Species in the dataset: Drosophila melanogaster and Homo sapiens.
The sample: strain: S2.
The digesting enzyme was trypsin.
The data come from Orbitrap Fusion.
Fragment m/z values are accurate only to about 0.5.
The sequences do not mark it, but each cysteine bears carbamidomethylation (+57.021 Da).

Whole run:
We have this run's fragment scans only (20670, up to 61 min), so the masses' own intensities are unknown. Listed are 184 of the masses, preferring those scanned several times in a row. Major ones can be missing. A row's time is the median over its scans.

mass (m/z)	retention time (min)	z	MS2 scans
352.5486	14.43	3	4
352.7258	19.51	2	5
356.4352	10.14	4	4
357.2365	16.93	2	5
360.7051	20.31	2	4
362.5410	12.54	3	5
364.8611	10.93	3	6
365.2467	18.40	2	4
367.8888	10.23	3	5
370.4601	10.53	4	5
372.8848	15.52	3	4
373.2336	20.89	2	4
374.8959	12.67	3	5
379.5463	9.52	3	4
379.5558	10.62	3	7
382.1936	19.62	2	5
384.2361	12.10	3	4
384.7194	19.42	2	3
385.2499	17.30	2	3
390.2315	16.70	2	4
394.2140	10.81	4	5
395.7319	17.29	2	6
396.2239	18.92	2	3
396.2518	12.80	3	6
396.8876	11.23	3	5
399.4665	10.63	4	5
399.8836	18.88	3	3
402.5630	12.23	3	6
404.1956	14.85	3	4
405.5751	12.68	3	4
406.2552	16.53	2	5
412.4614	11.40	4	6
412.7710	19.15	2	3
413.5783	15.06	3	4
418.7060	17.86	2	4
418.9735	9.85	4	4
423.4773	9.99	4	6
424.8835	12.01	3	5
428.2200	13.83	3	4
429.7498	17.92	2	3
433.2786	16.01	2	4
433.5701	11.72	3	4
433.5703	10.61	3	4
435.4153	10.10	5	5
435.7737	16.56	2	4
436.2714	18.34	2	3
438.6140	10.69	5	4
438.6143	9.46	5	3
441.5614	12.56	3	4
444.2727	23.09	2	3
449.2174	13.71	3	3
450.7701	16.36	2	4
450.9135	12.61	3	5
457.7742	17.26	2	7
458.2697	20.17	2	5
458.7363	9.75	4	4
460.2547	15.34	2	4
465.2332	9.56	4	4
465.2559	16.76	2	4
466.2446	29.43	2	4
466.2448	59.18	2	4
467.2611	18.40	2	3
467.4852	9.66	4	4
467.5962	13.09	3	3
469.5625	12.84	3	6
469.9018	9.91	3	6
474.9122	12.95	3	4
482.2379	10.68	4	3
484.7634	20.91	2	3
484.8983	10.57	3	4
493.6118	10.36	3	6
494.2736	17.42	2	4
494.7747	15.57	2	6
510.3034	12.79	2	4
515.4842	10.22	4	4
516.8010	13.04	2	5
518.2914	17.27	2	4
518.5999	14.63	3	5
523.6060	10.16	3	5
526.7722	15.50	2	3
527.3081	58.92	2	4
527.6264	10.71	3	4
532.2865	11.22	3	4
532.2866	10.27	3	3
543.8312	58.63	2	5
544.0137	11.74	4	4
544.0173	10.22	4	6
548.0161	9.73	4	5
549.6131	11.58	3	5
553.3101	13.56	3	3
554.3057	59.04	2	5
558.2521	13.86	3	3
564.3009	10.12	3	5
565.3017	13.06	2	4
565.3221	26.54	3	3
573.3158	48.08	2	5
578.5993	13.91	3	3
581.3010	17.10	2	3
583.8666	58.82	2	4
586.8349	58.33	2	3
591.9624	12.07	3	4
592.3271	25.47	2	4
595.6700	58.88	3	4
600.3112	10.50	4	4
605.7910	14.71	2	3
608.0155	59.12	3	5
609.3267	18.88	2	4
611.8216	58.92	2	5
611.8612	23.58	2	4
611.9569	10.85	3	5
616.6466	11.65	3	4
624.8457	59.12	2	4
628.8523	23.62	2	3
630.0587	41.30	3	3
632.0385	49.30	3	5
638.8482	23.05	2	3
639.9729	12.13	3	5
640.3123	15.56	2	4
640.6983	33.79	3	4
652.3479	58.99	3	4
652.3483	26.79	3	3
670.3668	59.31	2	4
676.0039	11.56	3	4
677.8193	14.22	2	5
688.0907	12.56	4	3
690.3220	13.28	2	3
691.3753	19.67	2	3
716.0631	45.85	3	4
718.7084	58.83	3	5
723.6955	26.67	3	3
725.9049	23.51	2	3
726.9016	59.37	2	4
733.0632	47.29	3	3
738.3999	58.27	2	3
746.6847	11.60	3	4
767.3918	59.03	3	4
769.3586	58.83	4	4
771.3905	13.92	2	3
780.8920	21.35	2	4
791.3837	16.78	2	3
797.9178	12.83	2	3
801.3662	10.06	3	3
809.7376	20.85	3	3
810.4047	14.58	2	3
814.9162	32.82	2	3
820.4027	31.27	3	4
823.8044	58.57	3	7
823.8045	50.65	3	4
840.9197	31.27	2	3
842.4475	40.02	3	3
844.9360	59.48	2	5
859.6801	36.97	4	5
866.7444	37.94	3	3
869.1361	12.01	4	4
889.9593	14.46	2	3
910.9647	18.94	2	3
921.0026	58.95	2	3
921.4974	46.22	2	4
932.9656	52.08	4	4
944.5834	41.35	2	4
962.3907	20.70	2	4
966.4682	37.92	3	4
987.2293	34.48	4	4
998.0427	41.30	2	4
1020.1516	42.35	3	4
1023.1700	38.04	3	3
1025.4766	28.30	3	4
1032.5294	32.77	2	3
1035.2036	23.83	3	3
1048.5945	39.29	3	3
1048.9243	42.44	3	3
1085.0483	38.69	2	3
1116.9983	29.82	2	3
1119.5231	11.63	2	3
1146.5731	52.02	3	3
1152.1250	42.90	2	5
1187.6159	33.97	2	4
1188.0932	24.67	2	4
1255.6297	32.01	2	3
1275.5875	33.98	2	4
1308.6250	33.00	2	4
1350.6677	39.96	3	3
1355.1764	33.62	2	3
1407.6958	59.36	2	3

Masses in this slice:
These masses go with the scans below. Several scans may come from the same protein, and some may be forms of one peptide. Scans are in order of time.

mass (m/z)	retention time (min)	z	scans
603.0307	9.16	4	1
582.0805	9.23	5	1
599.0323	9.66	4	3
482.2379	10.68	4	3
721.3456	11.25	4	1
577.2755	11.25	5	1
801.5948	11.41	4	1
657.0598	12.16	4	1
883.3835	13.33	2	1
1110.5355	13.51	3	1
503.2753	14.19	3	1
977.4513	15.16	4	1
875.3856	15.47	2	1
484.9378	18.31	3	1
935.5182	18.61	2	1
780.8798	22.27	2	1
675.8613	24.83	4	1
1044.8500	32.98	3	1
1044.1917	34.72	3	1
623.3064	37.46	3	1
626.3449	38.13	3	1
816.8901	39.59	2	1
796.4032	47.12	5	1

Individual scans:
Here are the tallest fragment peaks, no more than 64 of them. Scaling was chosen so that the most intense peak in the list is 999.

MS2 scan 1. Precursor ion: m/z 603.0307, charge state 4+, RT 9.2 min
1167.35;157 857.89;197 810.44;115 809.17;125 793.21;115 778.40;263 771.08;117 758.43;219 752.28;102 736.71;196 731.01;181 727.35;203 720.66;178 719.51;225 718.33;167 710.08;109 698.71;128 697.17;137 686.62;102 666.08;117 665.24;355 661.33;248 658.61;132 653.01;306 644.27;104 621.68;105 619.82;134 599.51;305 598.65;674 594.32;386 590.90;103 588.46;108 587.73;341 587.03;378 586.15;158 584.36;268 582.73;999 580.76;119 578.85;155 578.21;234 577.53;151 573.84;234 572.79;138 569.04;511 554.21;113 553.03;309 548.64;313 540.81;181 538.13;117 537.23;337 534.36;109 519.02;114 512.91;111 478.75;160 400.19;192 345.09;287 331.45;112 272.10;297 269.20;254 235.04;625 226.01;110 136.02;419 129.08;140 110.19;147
What each peak is: imm. Y at 136.02, b2 at 235.04, y4^2 at 269.20, y2 at 272.10, b3-H2O at 345.09, y3 at 400.19, y7^2 at 478.75, b9^2 at 512.91, y4 at 537.23, y4 iso1 at 538.13, y13^3 at 540.81, y9^2 at 584.36, b10^2 at 586.15, prec-H2O^4 at 598.65, y10^2 at 619.82, b11^2 at 621.68, b6-H2O at 644.27, b12-H2O^2 at 661.33, y5 at 665.24, y5 iso1 at 666.08, b13-H2O^2 at 718.33, b13^2 at 727.35, y6 at 793.21, y13^2 at 810.44
Putative peptide: HPQGQNQPHM(ox)APNYQQHQPR
Confidence: very high, 99%
Source protein: La-related protein Larp4B (Larp4B, Q9I7T7)

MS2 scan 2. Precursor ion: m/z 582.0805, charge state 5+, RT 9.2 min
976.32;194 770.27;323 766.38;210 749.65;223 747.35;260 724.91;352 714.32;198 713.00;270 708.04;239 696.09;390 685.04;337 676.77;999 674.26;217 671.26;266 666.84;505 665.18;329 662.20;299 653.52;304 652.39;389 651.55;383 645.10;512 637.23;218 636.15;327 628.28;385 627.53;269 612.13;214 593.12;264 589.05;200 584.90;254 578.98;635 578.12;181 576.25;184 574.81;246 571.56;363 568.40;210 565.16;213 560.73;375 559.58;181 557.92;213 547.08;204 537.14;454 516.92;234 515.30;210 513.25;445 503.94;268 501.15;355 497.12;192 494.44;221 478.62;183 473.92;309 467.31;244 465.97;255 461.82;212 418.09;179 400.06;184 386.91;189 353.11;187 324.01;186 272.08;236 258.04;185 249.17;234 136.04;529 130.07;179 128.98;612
Compared with scan 1, this peptide measures about 497.27 Da heavier. Recurring here: scan 1's y2, y3, y4, y5 and y7^2. Moved by the same mass, divided by the ion's charge: that scan's b13^2 to 976.32 (b17^2 here).
What each peak is: imm. Y at 136.04, y2 at 272.08, y3 at 400.06, b8^2 at 467.31, y7^2 at 478.62, b4-NH3 at 497.12, b13^3 at 513.25, y4 at 537.14, y14^3 at 578.12, b11^2 at 652.39, y5 at 665.18, b17^2 at 976.32
Putative peptide: KDNRHPQGQNQPHMAPNYQQHQPR
Confidence: high, 90%
Source protein: La-related protein Larp4B (Larp4B, Q9I7T7)

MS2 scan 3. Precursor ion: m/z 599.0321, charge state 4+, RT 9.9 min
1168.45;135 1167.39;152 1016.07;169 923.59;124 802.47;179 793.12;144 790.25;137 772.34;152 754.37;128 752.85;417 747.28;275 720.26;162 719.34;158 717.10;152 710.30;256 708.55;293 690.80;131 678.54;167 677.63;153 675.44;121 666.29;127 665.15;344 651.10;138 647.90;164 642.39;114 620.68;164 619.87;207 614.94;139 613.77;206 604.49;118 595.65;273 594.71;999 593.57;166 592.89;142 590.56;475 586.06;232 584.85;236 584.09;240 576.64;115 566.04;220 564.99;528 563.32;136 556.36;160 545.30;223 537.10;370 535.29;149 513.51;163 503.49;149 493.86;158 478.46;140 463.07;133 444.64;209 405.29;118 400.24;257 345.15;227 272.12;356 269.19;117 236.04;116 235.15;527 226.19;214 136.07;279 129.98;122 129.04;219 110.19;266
Against scan 1, this peptide measures about 15.99 Da lighter. The peaks in common include that scan's b2, y2, y3, y4, y4^2 and y5. Moved by the same mass, divided by the ion's charge: that scan's b11^2 to 613.77, b13^2 to 719.34, y13^2 to 802.47.
What each peak is: imm. Y at 136.07, b2 at 235.15, y4^2 at 269.19, y2 at 272.12, b3-H2O at 345.15, y3 at 400.24, y4 at 537.10, prec-H2O^4 at 594.71, b11^2 at 613.77, y10^2 or b16^3 at 619.87, y5 at 665.15, y5 iso1 at 666.29, b13-H2O^2 at 710.30, b13^2 at 719.34, y19^3 at 752.85, b7-H2O at 772.34, b7 at 790.25, y13^2 at 802.47, y15^2 at 923.59, y17^2 at 1016.07, y9 at 1167.39, y9 iso1 at 1168.45
Putative peptide: HPQGQNQPHMAPNYQQHQPR
Confidence: very high, 99%
Source protein: La-related protein Larp4B (Larp4B, Q9I7T7)

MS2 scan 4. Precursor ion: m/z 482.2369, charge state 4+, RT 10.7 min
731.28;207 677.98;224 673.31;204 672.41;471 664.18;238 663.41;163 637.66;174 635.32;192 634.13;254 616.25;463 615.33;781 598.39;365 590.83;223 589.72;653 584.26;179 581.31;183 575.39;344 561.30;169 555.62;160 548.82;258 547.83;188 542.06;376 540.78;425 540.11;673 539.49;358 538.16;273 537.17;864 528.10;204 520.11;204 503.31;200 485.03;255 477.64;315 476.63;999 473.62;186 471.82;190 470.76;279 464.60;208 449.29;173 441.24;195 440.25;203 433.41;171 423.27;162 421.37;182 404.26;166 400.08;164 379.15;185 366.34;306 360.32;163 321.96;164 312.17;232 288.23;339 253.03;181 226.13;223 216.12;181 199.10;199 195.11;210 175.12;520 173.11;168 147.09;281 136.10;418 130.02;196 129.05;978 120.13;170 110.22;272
What each peak is: imm. Y at 136.10, y1 at 175.12, b2 at 216.12, y2 at 312.17, y3 at 440.25, y4 at 537.17, y4 iso1 at 538.16, y9^2 at 542.06, b9^2 at 548.82, y10^2 or b10^2 at 598.39, y5 at 634.13, y6 or b6 at 731.28
Putative peptide: QSHYNTIHDVPPPQHR
Confidence: high, 90%
Source protein: La-related protein Larp4B (Larp4B, Q9I7T7)

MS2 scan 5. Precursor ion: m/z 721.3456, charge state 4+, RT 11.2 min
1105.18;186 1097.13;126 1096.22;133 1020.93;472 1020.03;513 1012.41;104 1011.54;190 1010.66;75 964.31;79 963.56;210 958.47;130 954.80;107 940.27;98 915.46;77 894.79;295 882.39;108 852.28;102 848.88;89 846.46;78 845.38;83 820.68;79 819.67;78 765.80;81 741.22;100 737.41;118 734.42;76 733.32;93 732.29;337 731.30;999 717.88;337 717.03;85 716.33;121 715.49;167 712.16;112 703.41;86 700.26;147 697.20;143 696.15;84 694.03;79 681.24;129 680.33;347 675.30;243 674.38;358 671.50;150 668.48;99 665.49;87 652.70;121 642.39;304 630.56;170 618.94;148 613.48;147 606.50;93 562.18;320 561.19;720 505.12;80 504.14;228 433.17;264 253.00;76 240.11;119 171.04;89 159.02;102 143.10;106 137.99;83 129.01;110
What each peak is: b2-H2O at 240.11, y4 at 433.17, y5 at 504.14, y5 iso1 at 505.12, y6 at 561.19, y6 iso1 at 562.18, b5 or b17^3 at 642.39, y7 at 674.38, y14^2 or b18^3 at 680.33, prec-H2O^4 at 717.03, b19^3 at 717.88, y8 at 731.30, y8 iso1 at 732.29, b14^2 at 819.67, y10 at 958.47, b18^2 at 1020.03, b20^2 at 1105.18
Putative peptide: EKQQQHYGSATEHNTNANIGLGASGNR
Confidence: very high, 99%
Source protein: La-related protein Larp4B (Larp4B, Q9I7T7)

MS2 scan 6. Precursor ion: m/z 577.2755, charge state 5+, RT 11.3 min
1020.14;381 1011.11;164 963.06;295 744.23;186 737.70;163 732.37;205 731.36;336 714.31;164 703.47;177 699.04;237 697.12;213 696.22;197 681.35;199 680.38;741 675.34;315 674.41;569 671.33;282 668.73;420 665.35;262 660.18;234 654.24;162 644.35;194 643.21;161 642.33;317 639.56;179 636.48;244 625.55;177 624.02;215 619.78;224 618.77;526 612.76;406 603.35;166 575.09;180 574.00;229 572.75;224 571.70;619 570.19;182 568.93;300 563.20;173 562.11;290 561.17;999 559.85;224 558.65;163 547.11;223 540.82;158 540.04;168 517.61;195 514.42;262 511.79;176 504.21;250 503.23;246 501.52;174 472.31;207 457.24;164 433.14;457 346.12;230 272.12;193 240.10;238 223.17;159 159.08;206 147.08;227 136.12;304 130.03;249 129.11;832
The same neutral mass as scan 5, at another charge and at about the same time. The peaks in common include that scan's b18^2, y4, y5, y6, y7 and y8.
What each peak is: imm. Y at 136.12, b2-H2O at 240.10, y3 at 346.12, y4 at 433.14, y5 at 504.21, b4 at 514.42, b14^3 at 547.11, y6 at 561.17, y6 iso1 at 562.11, prec-H2O^5 at 574.00, b16^3 at 618.77, b5 at 642.33, b5 iso1 at 643.21, y7 at 674.41, y7 iso1 at 675.34, y8-NH3 at 714.31, y8 at 731.36, y8 iso1 at 732.37, b17^2 at 963.06, b18-H2O^2 at 1011.11, b18^2 at 1020.14
Putative peptide: EKQQQHYGSATEHNTNANIGLGASGNR
Confidence: very high, 99%
Source protein: La-related protein Larp4B (Larp4B, Q9I7T7)

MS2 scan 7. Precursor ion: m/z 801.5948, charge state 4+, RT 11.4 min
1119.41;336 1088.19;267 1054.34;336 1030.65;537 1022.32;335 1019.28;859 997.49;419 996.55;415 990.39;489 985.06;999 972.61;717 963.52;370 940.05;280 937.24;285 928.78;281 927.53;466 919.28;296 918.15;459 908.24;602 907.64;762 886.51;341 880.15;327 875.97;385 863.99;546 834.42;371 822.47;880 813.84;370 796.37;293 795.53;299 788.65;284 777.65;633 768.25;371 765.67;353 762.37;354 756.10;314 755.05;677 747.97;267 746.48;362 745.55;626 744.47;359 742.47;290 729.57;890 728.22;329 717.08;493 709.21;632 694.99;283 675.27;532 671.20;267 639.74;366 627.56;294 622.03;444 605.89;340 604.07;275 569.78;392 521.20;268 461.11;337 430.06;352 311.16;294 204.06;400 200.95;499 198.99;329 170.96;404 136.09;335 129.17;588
What each peak is: b2 at 200.95, b3-H2O at 311.16, y5 at 521.20, y6-H2O at 604.07, y6 at 622.03, b11^2 at 675.27, y7 at 709.21, b18^3 at 717.08, y17^2 at 834.42, y19^2 at 927.53, y10 at 940.05, y20^2 at 985.06, b8 at 990.39, y11 at 997.49, y29^3 at 1030.65, y12 at 1054.34, b9-NH3 at 1088.19
Putative peptide: LSQCKEEDDEDEGDRTQLGGGSSSTGESTK picked at isotope +1
Confidence: very high, 99%
Source protein: LD22662p (SNF4Agamma, Q9VDD2)

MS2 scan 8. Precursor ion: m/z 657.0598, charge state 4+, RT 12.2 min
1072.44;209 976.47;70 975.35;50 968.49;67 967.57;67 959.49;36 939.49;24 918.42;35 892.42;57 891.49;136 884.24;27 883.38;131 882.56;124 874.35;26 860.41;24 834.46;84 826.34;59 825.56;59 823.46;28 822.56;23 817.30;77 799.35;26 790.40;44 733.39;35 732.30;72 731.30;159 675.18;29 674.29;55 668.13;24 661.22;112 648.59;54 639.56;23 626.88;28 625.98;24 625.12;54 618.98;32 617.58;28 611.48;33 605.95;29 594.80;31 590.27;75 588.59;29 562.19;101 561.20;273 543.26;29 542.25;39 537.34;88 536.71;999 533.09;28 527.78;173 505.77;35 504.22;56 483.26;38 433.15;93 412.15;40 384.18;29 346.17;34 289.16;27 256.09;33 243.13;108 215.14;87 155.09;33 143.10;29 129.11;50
Against scan 6, the neutral mass is about 257.13 Da lighter. Recurring here: that scan's y3, y4, y6, y7 and y8. Shifted by that mass, divided by the ion's charge: scan 6's b17^2 to 834.46 (b15^2 here), b18^2 to 891.49 (b16^2 here).
What each peak is: y2 at 289.16, y3 at 346.17, y4 at 433.15, y16-NH3^3 or y16-H2O^3 at 536.71, y6 at 561.20, y6 iso1 at 562.19, y7 at 674.29, y7 iso1 at 675.18, y8 at 731.30, y8 iso1 at 732.30, b15^2 at 834.46, b16-H2O^2 at 882.56, b8-NH3 at 883.38, b8-NH3 iso1 at 884.24, b16^2 at 891.49, b18^2 at 976.47
Putative peptide: QQQHYGSATEHNTNANIGLGASGNR
Confidence: very high, 99%
Source protein: La-related protein Larp4B (Larp4B, Q9I7T7)

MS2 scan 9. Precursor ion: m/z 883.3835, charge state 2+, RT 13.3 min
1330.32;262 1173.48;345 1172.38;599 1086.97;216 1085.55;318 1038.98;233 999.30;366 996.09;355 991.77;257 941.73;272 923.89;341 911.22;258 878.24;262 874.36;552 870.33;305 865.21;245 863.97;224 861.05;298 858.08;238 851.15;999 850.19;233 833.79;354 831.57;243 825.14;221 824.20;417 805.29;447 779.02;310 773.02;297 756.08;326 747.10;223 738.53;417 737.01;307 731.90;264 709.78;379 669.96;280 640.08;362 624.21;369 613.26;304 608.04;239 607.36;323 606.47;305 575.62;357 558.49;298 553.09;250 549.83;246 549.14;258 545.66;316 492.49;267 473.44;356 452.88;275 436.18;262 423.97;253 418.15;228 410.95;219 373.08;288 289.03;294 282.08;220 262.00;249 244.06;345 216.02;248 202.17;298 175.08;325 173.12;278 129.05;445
What each peak is: y1-H2O at 129.05, b2 at 175.08, y2-H2O at 216.02, b3 at 289.03, b4-H2O at 418.15, b4 at 436.18, y5 at 553.09, y6 at 624.21, y7 at 737.01, y8 at 824.20, y8 iso1 at 825.14, prec-H2O^2 at 874.36, y9 at 911.22, y11 at 1085.55, y12 at 1172.38, y12 iso1 at 1173.48, y14 at 1330.32
Putative peptide: SSNM(ox)SASSSSSLATSMSK
Confidence: very high, 99%
Source protein: La-related protein Larp4B (Larp4B, Q9I7T7)

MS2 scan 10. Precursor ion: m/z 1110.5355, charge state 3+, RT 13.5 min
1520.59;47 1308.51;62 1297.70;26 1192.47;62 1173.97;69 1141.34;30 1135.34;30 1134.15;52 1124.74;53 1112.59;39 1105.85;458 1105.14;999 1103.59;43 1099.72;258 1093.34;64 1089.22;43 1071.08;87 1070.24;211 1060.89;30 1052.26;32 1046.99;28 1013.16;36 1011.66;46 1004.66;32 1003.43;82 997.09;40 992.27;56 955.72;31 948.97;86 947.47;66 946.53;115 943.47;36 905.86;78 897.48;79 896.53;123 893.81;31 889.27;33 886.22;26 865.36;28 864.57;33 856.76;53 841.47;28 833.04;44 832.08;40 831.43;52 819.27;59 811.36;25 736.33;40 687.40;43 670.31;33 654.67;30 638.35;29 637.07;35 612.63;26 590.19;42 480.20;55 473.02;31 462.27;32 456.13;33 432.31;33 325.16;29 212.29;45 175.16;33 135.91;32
What each peak is: y1 at 175.16, b3-H2O at 325.16, b4 at 480.20, y13^2 at 654.67, b6 at 736.33, y8 at 819.27, b14^2 at 841.47, b15-H2O^2 at 896.53, b16-NH3^2 at 946.53, b8 at 992.27, b17-NH3^2 at 1003.43, b17^2 at 1011.66, y20^2 at 1070.24, y21^2 at 1105.85, y24^2 at 1297.70, y13 at 1308.51, y15 at 1520.59
Putative peptide: QTLHQQQQQAPQQHQVLSSSVESAGGDEQR
Confidence: very high, 99%
Source protein: La-related protein Larp4B (Larp4B, Q9I7T7)

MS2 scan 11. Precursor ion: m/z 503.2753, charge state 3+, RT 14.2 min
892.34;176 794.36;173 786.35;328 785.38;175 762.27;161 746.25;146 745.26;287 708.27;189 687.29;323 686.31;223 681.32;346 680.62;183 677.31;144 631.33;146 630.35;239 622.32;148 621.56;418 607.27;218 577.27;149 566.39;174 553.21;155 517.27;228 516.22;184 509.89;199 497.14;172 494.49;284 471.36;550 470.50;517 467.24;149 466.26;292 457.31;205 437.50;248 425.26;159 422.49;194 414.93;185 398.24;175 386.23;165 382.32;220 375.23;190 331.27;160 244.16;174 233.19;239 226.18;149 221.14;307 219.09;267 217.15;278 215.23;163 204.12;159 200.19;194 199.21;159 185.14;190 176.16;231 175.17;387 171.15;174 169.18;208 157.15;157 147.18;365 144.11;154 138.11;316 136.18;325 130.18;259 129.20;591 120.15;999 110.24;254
What each peak is: imm. H at 110.24, imm. F at 120.15, y1-H2O at 157.15, y1 at 175.17, a2 at 221.14, y3 at 425.26, y7^2 at 466.26, y8^2 at 509.89, y4 at 553.21, y9^2 at 566.39, b5 at 577.27, y10^2 at 630.35, y5 at 681.32, y6 at 794.36
Putative peptide: FTQLSHLQQHIR
Confidence: very high, 99%
Source protein: Zinc finger protein squeeze (sqz, Q9VDZ3) (or a close relative)

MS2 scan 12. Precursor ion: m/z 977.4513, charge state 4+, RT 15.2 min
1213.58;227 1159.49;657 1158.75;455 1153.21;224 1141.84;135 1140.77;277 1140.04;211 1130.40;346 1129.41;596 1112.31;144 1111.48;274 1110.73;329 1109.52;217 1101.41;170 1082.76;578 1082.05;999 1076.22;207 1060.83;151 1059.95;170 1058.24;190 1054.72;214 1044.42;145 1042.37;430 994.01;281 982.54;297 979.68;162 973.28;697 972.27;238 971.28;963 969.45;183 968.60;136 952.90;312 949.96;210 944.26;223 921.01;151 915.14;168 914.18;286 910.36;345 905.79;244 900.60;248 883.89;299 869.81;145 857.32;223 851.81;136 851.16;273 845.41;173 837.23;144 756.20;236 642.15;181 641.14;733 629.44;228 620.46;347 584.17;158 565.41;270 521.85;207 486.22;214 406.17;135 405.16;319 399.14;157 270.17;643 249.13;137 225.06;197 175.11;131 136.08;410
What each peak is: imm. Y at 136.08, y1 at 175.11, b3 at 270.17, y3 at 399.14, y11^2 at 486.22, y12^2 at 521.85, y13^2 at 565.41, y6 at 584.17, y14^2 at 629.44, y7 at 641.14, y7 iso1 at 642.15, y8 at 756.20, b25^3 at 851.16, y9 at 857.32, b17^2 at 900.60, y10 at 914.18, y10 iso1 at 915.14, b10-H2O or y29-H2O^3 at 944.26, y11 at 971.28, y11 iso1 at 972.27, b29^3 or y22-H2O^2 at 979.68, y30^3 at 982.54, y12 at 1042.37, y23^2 at 1054.72, y33^3 at 1082.05, y24^2 or y34^3 at 1110.73, y13 at 1129.41, y13 iso1 at 1130.40, y35^3 at 1140.04, y36^3 at 1158.75
Putative peptide: VGLYGSSPSNPHPQQHLMSSSTGSNVQSAGGTDGGGASHR
Confidence: very high, 99%
Source protein: La-related protein Larp4B (Larp4B, Q9I7T7)

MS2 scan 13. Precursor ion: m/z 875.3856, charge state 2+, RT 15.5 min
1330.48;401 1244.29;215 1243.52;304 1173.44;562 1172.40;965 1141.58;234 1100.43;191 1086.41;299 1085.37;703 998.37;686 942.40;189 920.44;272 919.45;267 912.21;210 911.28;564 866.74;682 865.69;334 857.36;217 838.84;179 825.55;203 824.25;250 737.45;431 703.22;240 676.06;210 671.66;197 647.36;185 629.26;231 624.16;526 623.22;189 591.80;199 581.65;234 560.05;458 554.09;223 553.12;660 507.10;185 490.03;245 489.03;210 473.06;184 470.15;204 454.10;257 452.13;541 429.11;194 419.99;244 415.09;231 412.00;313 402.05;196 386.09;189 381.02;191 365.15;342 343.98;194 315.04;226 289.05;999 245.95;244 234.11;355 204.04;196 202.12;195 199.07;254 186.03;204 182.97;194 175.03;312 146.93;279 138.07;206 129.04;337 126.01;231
Relative to scan 9, this peptide measures about 16.00 Da lighter. The peaks in common include scan 9's y5, y6, y7, y8, y9, y11, y12 and y14. Moved by the same mass: that scan's b4 to 419.99.
What each peak is: y1-H2O at 129.04, a2 or y1 at 146.93, b2 at 175.03, y2 at 234.11, b3 at 289.05, y3 at 365.15, b4-H2O at 402.05, b4 at 419.99, y4 at 452.13, b5-H2O at 489.03, b5-NH3 at 490.03, b5 at 507.10, y5 at 553.12, y5 iso1 at 554.09, b6-H2O at 560.05, y6 at 624.16, y7 at 737.45, y8 at 824.25, prec-H2O^2 at 866.74, y9 at 911.28, y9 iso1 at 912.21, y10 at 998.37, y11 at 1085.37, y11 iso1 at 1086.41, y12 at 1172.40, y12 iso1 at 1173.44, y13 at 1243.52, y14 at 1330.48
Putative peptide: SSNMSASSSSSLATSMSK
Confidence: very high, 99%
Source protein: La-related protein Larp4B (Larp4B, Q9I7T7)

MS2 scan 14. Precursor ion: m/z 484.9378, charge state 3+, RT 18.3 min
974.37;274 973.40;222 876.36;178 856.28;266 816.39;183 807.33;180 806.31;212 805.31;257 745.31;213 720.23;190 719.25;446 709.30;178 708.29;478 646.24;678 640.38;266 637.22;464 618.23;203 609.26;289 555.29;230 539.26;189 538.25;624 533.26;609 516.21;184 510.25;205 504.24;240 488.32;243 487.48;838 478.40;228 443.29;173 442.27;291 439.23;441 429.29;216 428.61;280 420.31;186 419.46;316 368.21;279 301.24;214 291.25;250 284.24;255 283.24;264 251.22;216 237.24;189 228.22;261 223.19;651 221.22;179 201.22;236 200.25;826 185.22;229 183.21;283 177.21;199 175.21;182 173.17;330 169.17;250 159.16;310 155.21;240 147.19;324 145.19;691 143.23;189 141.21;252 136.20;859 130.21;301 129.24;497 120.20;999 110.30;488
What each peak is: imm. H at 110.30, y1-H2O at 129.24, y1 at 147.19, b2 at 237.24, y3 at 291.25, b3 at 368.21, y4 at 419.46, b4 at 439.23, y5-NH3 at 516.21, y5 at 533.26, b5 at 538.25, b5 iso1 at 539.26, y12^2 or a6 at 609.26, b6 at 637.22, y6 at 646.24, b7 at 708.29, b7 iso1 at 709.30, y7 at 745.31, y8 at 816.39
Putative peptide: VHMAVVAVINQSGK
Confidence: very high, 99%
Source protein: Kinesin-like protein Klp10A (Klp10A, Q960Z0)

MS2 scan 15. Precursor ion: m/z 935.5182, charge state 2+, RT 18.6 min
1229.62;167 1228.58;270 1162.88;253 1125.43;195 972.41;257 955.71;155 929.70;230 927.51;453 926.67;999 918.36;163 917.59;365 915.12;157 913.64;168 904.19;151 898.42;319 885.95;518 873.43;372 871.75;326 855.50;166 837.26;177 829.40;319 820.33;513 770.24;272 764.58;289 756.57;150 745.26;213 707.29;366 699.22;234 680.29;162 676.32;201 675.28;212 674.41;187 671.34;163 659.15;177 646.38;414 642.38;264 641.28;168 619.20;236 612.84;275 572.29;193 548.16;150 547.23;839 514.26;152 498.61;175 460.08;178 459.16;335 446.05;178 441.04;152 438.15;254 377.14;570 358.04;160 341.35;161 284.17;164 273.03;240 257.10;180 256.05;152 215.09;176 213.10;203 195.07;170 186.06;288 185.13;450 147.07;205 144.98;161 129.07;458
What each peak is: y1-H2O at 129.07, y1 at 147.07, a2 at 185.13, b2-H2O at 195.07, b2 at 213.10, y3 at 377.14, b5 at 514.26, y5 at 547.23, y5 iso1 at 548.16, b6 at 642.38, y6 at 646.38, y13^2 at 707.29, y7 at 745.26, b7 at 770.24, y15^2 at 829.40, y8 at 873.43, y16^2 at 885.95, b8 at 898.42, prec-H2O^2 at 926.67, y9 at 972.41, b10 at 1125.43, y11 at 1228.58, y11 iso1 at 1229.62
Putative peptide: VLEDGKQQVQVVGLTEK
Confidence: very high, 99%
Source protein: Kinesin-like protein Klp10A (Klp10A, Q960Z0)

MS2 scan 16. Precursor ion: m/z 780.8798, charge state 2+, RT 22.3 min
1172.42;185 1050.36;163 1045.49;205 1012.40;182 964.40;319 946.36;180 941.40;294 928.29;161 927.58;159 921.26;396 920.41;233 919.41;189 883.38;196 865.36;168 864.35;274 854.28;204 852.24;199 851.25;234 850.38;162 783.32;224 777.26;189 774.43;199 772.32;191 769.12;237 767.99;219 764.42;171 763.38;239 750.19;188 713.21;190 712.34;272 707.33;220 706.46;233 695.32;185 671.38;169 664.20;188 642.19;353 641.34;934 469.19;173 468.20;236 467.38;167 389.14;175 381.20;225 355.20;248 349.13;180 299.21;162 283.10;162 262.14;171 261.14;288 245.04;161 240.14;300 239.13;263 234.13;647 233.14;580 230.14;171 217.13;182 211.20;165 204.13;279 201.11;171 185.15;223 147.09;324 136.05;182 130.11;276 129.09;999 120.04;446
What each peak is: y1-H2O at 129.09, imm. Y at 136.05, y1 at 147.09, y2-NH3 at 217.13, a2 at 233.14, y2 at 234.13, b2 at 261.14, y3 at 381.20, b3 at 389.14, y5 at 641.34, y5 iso1 at 642.19, y6-NH3 at 695.32, b6 at 707.33, y6 at 712.34, y7 at 783.32, y8 at 854.28, b9 at 920.41, y9 at 941.40, y10 at 1012.40, y11 at 1172.42
Putative peptide: FIQCASAAAPYFSK
Confidence: very high, 99%
Source protein: Apoptosis inhibitor 5 homolog (cass, Q9V431)

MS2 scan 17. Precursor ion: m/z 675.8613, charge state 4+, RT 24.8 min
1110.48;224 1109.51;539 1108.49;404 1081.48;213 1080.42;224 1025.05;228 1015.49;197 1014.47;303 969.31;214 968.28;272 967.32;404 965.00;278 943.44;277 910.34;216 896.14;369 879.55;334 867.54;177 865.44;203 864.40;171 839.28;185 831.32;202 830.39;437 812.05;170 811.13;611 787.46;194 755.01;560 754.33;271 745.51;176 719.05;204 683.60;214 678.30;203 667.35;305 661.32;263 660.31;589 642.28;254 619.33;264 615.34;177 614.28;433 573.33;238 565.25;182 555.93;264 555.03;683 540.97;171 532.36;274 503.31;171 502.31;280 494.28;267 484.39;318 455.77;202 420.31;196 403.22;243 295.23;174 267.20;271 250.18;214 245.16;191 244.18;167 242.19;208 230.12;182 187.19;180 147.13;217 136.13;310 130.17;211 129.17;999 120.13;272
What each peak is: imm. Y at 136.13, y1 at 147.13, y4 at 403.22, b8^2 at 420.31, b9^2 at 455.77, b10^2 at 484.39, y5 at 502.31, b11^2 or y17^3 at 540.97, y6 at 573.33, b5 at 614.28, b5 iso1 at 615.34, y7-H2O at 642.28, y7 at 660.31, y15^2 or b15^2 at 719.05, y16-H2O^2 at 745.51, y16^2 at 754.33, b16^2 at 787.46, y17^2 at 811.13, y9 at 830.39, y9 iso1 at 831.32, b8 at 839.28, y18^2 at 867.54, b18^2 at 879.55, y19^2 at 896.14, b9 at 910.34, y10 at 943.44, b10 at 967.32, b10 iso1 at 968.28, y11 at 1014.47, y11 iso1 at 1015.49, b11 at 1080.42, y24^2 at 1108.49
Putative peptide: NYAHQPGAAGLIAGDHLALGLSAVNAAK
Confidence: very high, 99%
Source protein: Zinc finger protein squeeze (sqz, Q9VDZ3)

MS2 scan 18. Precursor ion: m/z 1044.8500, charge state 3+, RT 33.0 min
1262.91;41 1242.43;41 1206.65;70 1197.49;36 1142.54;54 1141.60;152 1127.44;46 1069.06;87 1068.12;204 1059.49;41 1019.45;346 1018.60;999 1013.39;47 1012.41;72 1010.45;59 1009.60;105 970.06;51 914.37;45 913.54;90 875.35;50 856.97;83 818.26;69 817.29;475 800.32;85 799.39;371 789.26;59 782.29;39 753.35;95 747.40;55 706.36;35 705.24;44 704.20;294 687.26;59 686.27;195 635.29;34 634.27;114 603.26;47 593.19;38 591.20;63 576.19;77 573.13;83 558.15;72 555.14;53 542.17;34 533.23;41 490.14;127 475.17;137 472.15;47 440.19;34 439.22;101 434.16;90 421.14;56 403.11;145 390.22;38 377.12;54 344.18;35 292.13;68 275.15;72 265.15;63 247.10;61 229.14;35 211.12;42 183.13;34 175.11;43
What each peak is: y1 at 175.11, a2 at 265.15, b2-H2O at 275.15, b3-H2O at 403.11, b3 at 421.14, y3 at 434.16, b4-H2O at 490.14, y4 at 533.23, b5-H2O at 591.20, y5 at 634.27, y5 iso1 at 635.29, b6-H2O at 704.20, y6 at 747.40, y14^2 at 799.39, y15^2 at 856.97, y7 at 875.35, y16^2 at 913.54, y17^2 at 970.06, y18-H2O^2 at 1009.60, y8 at 1012.41, y8 iso1 at 1013.39, y18^2 at 1018.60, y19^2 at 1068.12, y9 at 1127.44, y20^2 at 1141.60, y10 at 1242.43
Putative peptide: EYQSTLEFVPLLDGQAVDDHQITVCVR
Confidence: very high, 99%
Source protein: Kinesin-like protein Klp10A (Klp10A, Q960Z0)

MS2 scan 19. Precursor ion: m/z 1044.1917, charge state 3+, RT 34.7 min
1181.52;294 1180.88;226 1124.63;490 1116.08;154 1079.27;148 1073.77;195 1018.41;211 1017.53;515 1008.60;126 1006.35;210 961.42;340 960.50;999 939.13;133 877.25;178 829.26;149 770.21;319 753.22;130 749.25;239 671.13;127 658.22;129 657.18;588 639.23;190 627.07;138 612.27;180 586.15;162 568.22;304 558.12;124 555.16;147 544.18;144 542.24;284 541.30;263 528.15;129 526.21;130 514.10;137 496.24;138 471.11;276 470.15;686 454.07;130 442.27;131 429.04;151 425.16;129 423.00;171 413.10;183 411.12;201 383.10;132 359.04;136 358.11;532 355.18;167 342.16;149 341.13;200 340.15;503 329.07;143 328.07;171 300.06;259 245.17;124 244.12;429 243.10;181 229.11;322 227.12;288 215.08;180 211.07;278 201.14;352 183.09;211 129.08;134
What each peak is: a2 at 201.14, b2-H2O at 211.07, b2 at 229.11, y2 at 244.12, b3 at 358.11, b3 iso1 at 359.04, y4 at 470.15, y5 at 541.30, a5 at 558.12, b5-H2O at 568.22, b5 at 586.15, y6 at 612.27, b6-H2O at 639.23, b6 at 657.18, b6 iso1 at 658.22, y7 at 749.25, b7 at 770.21, y8 at 877.25, y17^2 at 960.50, y9 at 1006.35, y18^2 at 1017.53, y19^2 at 1073.77, y20^2 at 1124.63, y21^2 at 1181.52
Putative peptide: EVELDAILTLNPELMQDTVEQHAAPEPK
Confidence: very high, 99%
Source protein: Kinesin-like protein Klp10A (Klp10A, Q960Z0)

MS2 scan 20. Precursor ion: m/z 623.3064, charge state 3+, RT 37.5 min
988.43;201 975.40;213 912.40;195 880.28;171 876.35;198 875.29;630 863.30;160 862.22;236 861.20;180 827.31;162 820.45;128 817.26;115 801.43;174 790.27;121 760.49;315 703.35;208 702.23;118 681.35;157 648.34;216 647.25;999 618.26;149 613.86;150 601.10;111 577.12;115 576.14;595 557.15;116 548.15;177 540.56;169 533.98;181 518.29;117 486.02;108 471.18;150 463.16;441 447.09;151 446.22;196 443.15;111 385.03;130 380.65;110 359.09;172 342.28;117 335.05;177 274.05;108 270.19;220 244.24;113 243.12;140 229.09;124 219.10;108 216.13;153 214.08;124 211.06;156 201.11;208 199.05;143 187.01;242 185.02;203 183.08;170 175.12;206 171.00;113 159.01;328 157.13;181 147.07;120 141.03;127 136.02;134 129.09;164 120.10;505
What each peak is: imm. F at 120.10, a2 at 159.01, y1 at 175.12, b2 at 187.01, b3 at 274.05, y2 at 335.05, y6^2 at 380.65, y3 at 463.16, y4 at 576.14, y4 iso1 at 577.12, y5 at 647.25, y5 iso1 at 648.34, b13^2 at 703.35, y6 at 760.49, y7 at 875.29, y7 iso1 at 876.35, b8 at 880.28, b9-H2O at 975.40, y8 at 988.43
Putative peptide: GESMFSQLLDIAIQCR
Confidence: very high, 99%
Source protein: Kinesin-like protein Klp10A (Klp10A, Q960Z0)

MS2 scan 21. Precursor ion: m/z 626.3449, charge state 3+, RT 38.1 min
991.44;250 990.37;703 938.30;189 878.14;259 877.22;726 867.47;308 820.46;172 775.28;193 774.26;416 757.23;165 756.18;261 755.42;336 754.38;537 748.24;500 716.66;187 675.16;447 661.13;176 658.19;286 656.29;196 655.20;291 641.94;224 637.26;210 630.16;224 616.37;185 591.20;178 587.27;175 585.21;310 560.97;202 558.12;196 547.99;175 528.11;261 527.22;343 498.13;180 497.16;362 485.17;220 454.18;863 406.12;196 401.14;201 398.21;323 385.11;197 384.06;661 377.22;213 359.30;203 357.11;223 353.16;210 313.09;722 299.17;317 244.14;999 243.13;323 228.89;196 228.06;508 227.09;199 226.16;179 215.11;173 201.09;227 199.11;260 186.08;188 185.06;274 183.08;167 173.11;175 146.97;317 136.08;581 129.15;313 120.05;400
What each peak is: imm. Y at 136.08, y1 at 146.97, b2 at 228.06, y2 at 244.14, b3 at 299.17, y3 at 357.11, b4 at 398.21, y4 at 454.18, y5 at 585.21, b6-NH3 at 658.19, b6 at 675.16, y6 at 748.24, b7 at 774.26, b7 iso1 at 775.28, y7 at 877.22, y7 iso1 at 878.14, y8 at 990.37, y8 iso1 at 991.44
Putative peptide: INAVYNVLLEYMPLPK
Confidence: very high, 99%
Source protein: Apoptosis inhibitor 5 homolog (cass, Q9V431)

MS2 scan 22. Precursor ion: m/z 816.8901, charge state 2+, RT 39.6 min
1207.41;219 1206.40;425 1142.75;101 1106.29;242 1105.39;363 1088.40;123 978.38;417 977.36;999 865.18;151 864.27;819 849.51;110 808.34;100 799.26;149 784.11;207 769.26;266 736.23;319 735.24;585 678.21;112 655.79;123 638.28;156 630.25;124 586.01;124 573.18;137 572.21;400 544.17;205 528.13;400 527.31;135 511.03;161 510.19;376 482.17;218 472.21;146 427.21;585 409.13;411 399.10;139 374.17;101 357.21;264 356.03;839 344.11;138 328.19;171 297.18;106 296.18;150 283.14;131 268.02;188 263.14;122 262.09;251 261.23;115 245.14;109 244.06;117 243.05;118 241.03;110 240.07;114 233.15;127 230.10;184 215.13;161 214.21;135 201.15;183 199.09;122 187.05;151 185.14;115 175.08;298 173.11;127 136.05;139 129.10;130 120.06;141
What each peak is: imm. F at 120.06, imm. Y at 136.05, y1 at 175.08, a2 at 215.13, b2 at 243.05, y2 at 262.09, a3 at 328.19, b3 at 356.03, b3 iso1 at 357.21, a4 at 399.10, y3 at 409.13, b4 at 427.21, b5-H2O at 510.19, b5 at 528.13, y4 at 572.21, y4 iso1 at 573.18, b6-H2O at 638.28, y5 at 735.24, y5 iso1 at 736.23, b7 at 769.26, y6 at 864.27, y6 iso1 at 865.18, y7 at 977.36, y7 iso1 at 978.38, y8-NH3 at 1088.40, y8 at 1105.39, y8 iso1 at 1106.29, y9 at 1206.40
Putative peptide: (pyro)-QMLATQLEYYFSR
Confidence: very high, 99%
Source protein: La-related protein Larp4B (Larp4B, Q9I7T7)

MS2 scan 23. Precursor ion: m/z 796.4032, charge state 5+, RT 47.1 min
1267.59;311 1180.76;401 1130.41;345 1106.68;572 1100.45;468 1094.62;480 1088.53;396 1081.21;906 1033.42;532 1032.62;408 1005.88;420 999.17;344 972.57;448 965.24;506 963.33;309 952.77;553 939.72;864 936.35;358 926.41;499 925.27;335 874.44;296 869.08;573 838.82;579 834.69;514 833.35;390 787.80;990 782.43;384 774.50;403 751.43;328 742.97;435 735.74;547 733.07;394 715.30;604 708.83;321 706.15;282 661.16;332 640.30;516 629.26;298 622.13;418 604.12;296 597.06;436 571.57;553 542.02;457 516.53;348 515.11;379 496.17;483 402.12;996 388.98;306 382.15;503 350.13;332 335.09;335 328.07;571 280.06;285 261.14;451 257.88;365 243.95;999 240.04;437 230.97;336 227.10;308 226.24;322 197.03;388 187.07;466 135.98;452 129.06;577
What each peak is: none made
Putative peptide: no reliable match

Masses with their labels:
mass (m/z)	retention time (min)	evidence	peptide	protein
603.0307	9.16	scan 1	HPQGQNQPHM(ox)APNYQQHQPR	Larp4B
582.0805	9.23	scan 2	KDNRHPQGQNQPHMAPNYQQHQPR	Larp4B
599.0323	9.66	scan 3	HPQGQNQPHMAPNYQQHQPR	Larp4B
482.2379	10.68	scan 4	QSHYNTIHDVPPPQHR	Larp4B
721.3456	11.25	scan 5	EKQQQHYGSATEHNTNANIGLGASGNR	Larp4B
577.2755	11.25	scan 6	EKQQQHYGSATEHNTNANIGLGASGNR	Larp4B
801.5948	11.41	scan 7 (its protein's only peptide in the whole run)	LSQCKEEDDEDEGDRTQLGGGSSSTGESTK picked at isotope +1	SNF4Agamma (rests on one peptide)
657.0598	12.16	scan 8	QQQHYGSATEHNTNANIGLGASGNR	Larp4B
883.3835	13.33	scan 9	SSNM(ox)SASSSSSLATSMSK	Larp4B
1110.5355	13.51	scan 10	QTLHQQQQQAPQQHQVLSSSVESAGGDEQR	Larp4B
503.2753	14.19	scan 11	FTQLSHLQQHIR	sqz (or a close relative)
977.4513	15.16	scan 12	VGLYGSSPSNPHPQQHLMSSSTGSNVQSAGGTDGGGASHR	Larp4B
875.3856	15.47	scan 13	SSNMSASSSSSLATSMSK	Larp4B
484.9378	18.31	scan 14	VHMAVVAVINQSGK	Klp10A
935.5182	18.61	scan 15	VLEDGKQQVQVVGLTEK	Klp10A
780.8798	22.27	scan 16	FIQCASAAAPYFSK	cass
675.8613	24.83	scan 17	NYAHQPGAAGLIAGDHLALGLSAVNAAK	sqz
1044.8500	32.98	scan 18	EYQSTLEFVPLLDGQAVDDHQITVCVR	Klp10A
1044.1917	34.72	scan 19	EVELDAILTLNPELMQDTVEQHAAPEPK	Klp10A
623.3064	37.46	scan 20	GESMFSQLLDIAIQCR	Klp10A
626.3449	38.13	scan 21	INAVYNVLLEYMPLPK	cass
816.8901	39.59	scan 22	(pyro)-QMLATQLEYYFSR	Larp4B
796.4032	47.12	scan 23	not assigned	-

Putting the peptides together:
- Scans 1, 2, 3, 4, 5, 6, 8, 9, 10, 12, 13 and 22: 9 peptides of La-related protein Larp4B (Larp4B, Q9I7T7). These scans cover residues 270-282, 810-827, 855-894, 899-914, 1101-1130, 1178-1201 and 1498-1524 of its 1531 residues.
- Scans 11 and 17: 2 peptides of Zinc finger protein squeeze (sqz, Q9VDZ3). These scans cover residues 195-206 and 504-531 of its 535 residues. 1 of the peptides could also come from a close relative.
- Scans 14, 15, 18, 19 and 20: 5 peptides of Kinesin-like protein Klp10A (Klp10A, Q960Z0). These scans cover residues 19-32, 48-75, 258-284, 441-457 and 763-778 of its 805 residues.
- Scans 16 and 21: 2 peptides of Apoptosis inhibitor 5 homolog (cass, Q9V431). These scans cover residues 243-256 and 314-329 of its 536 residues.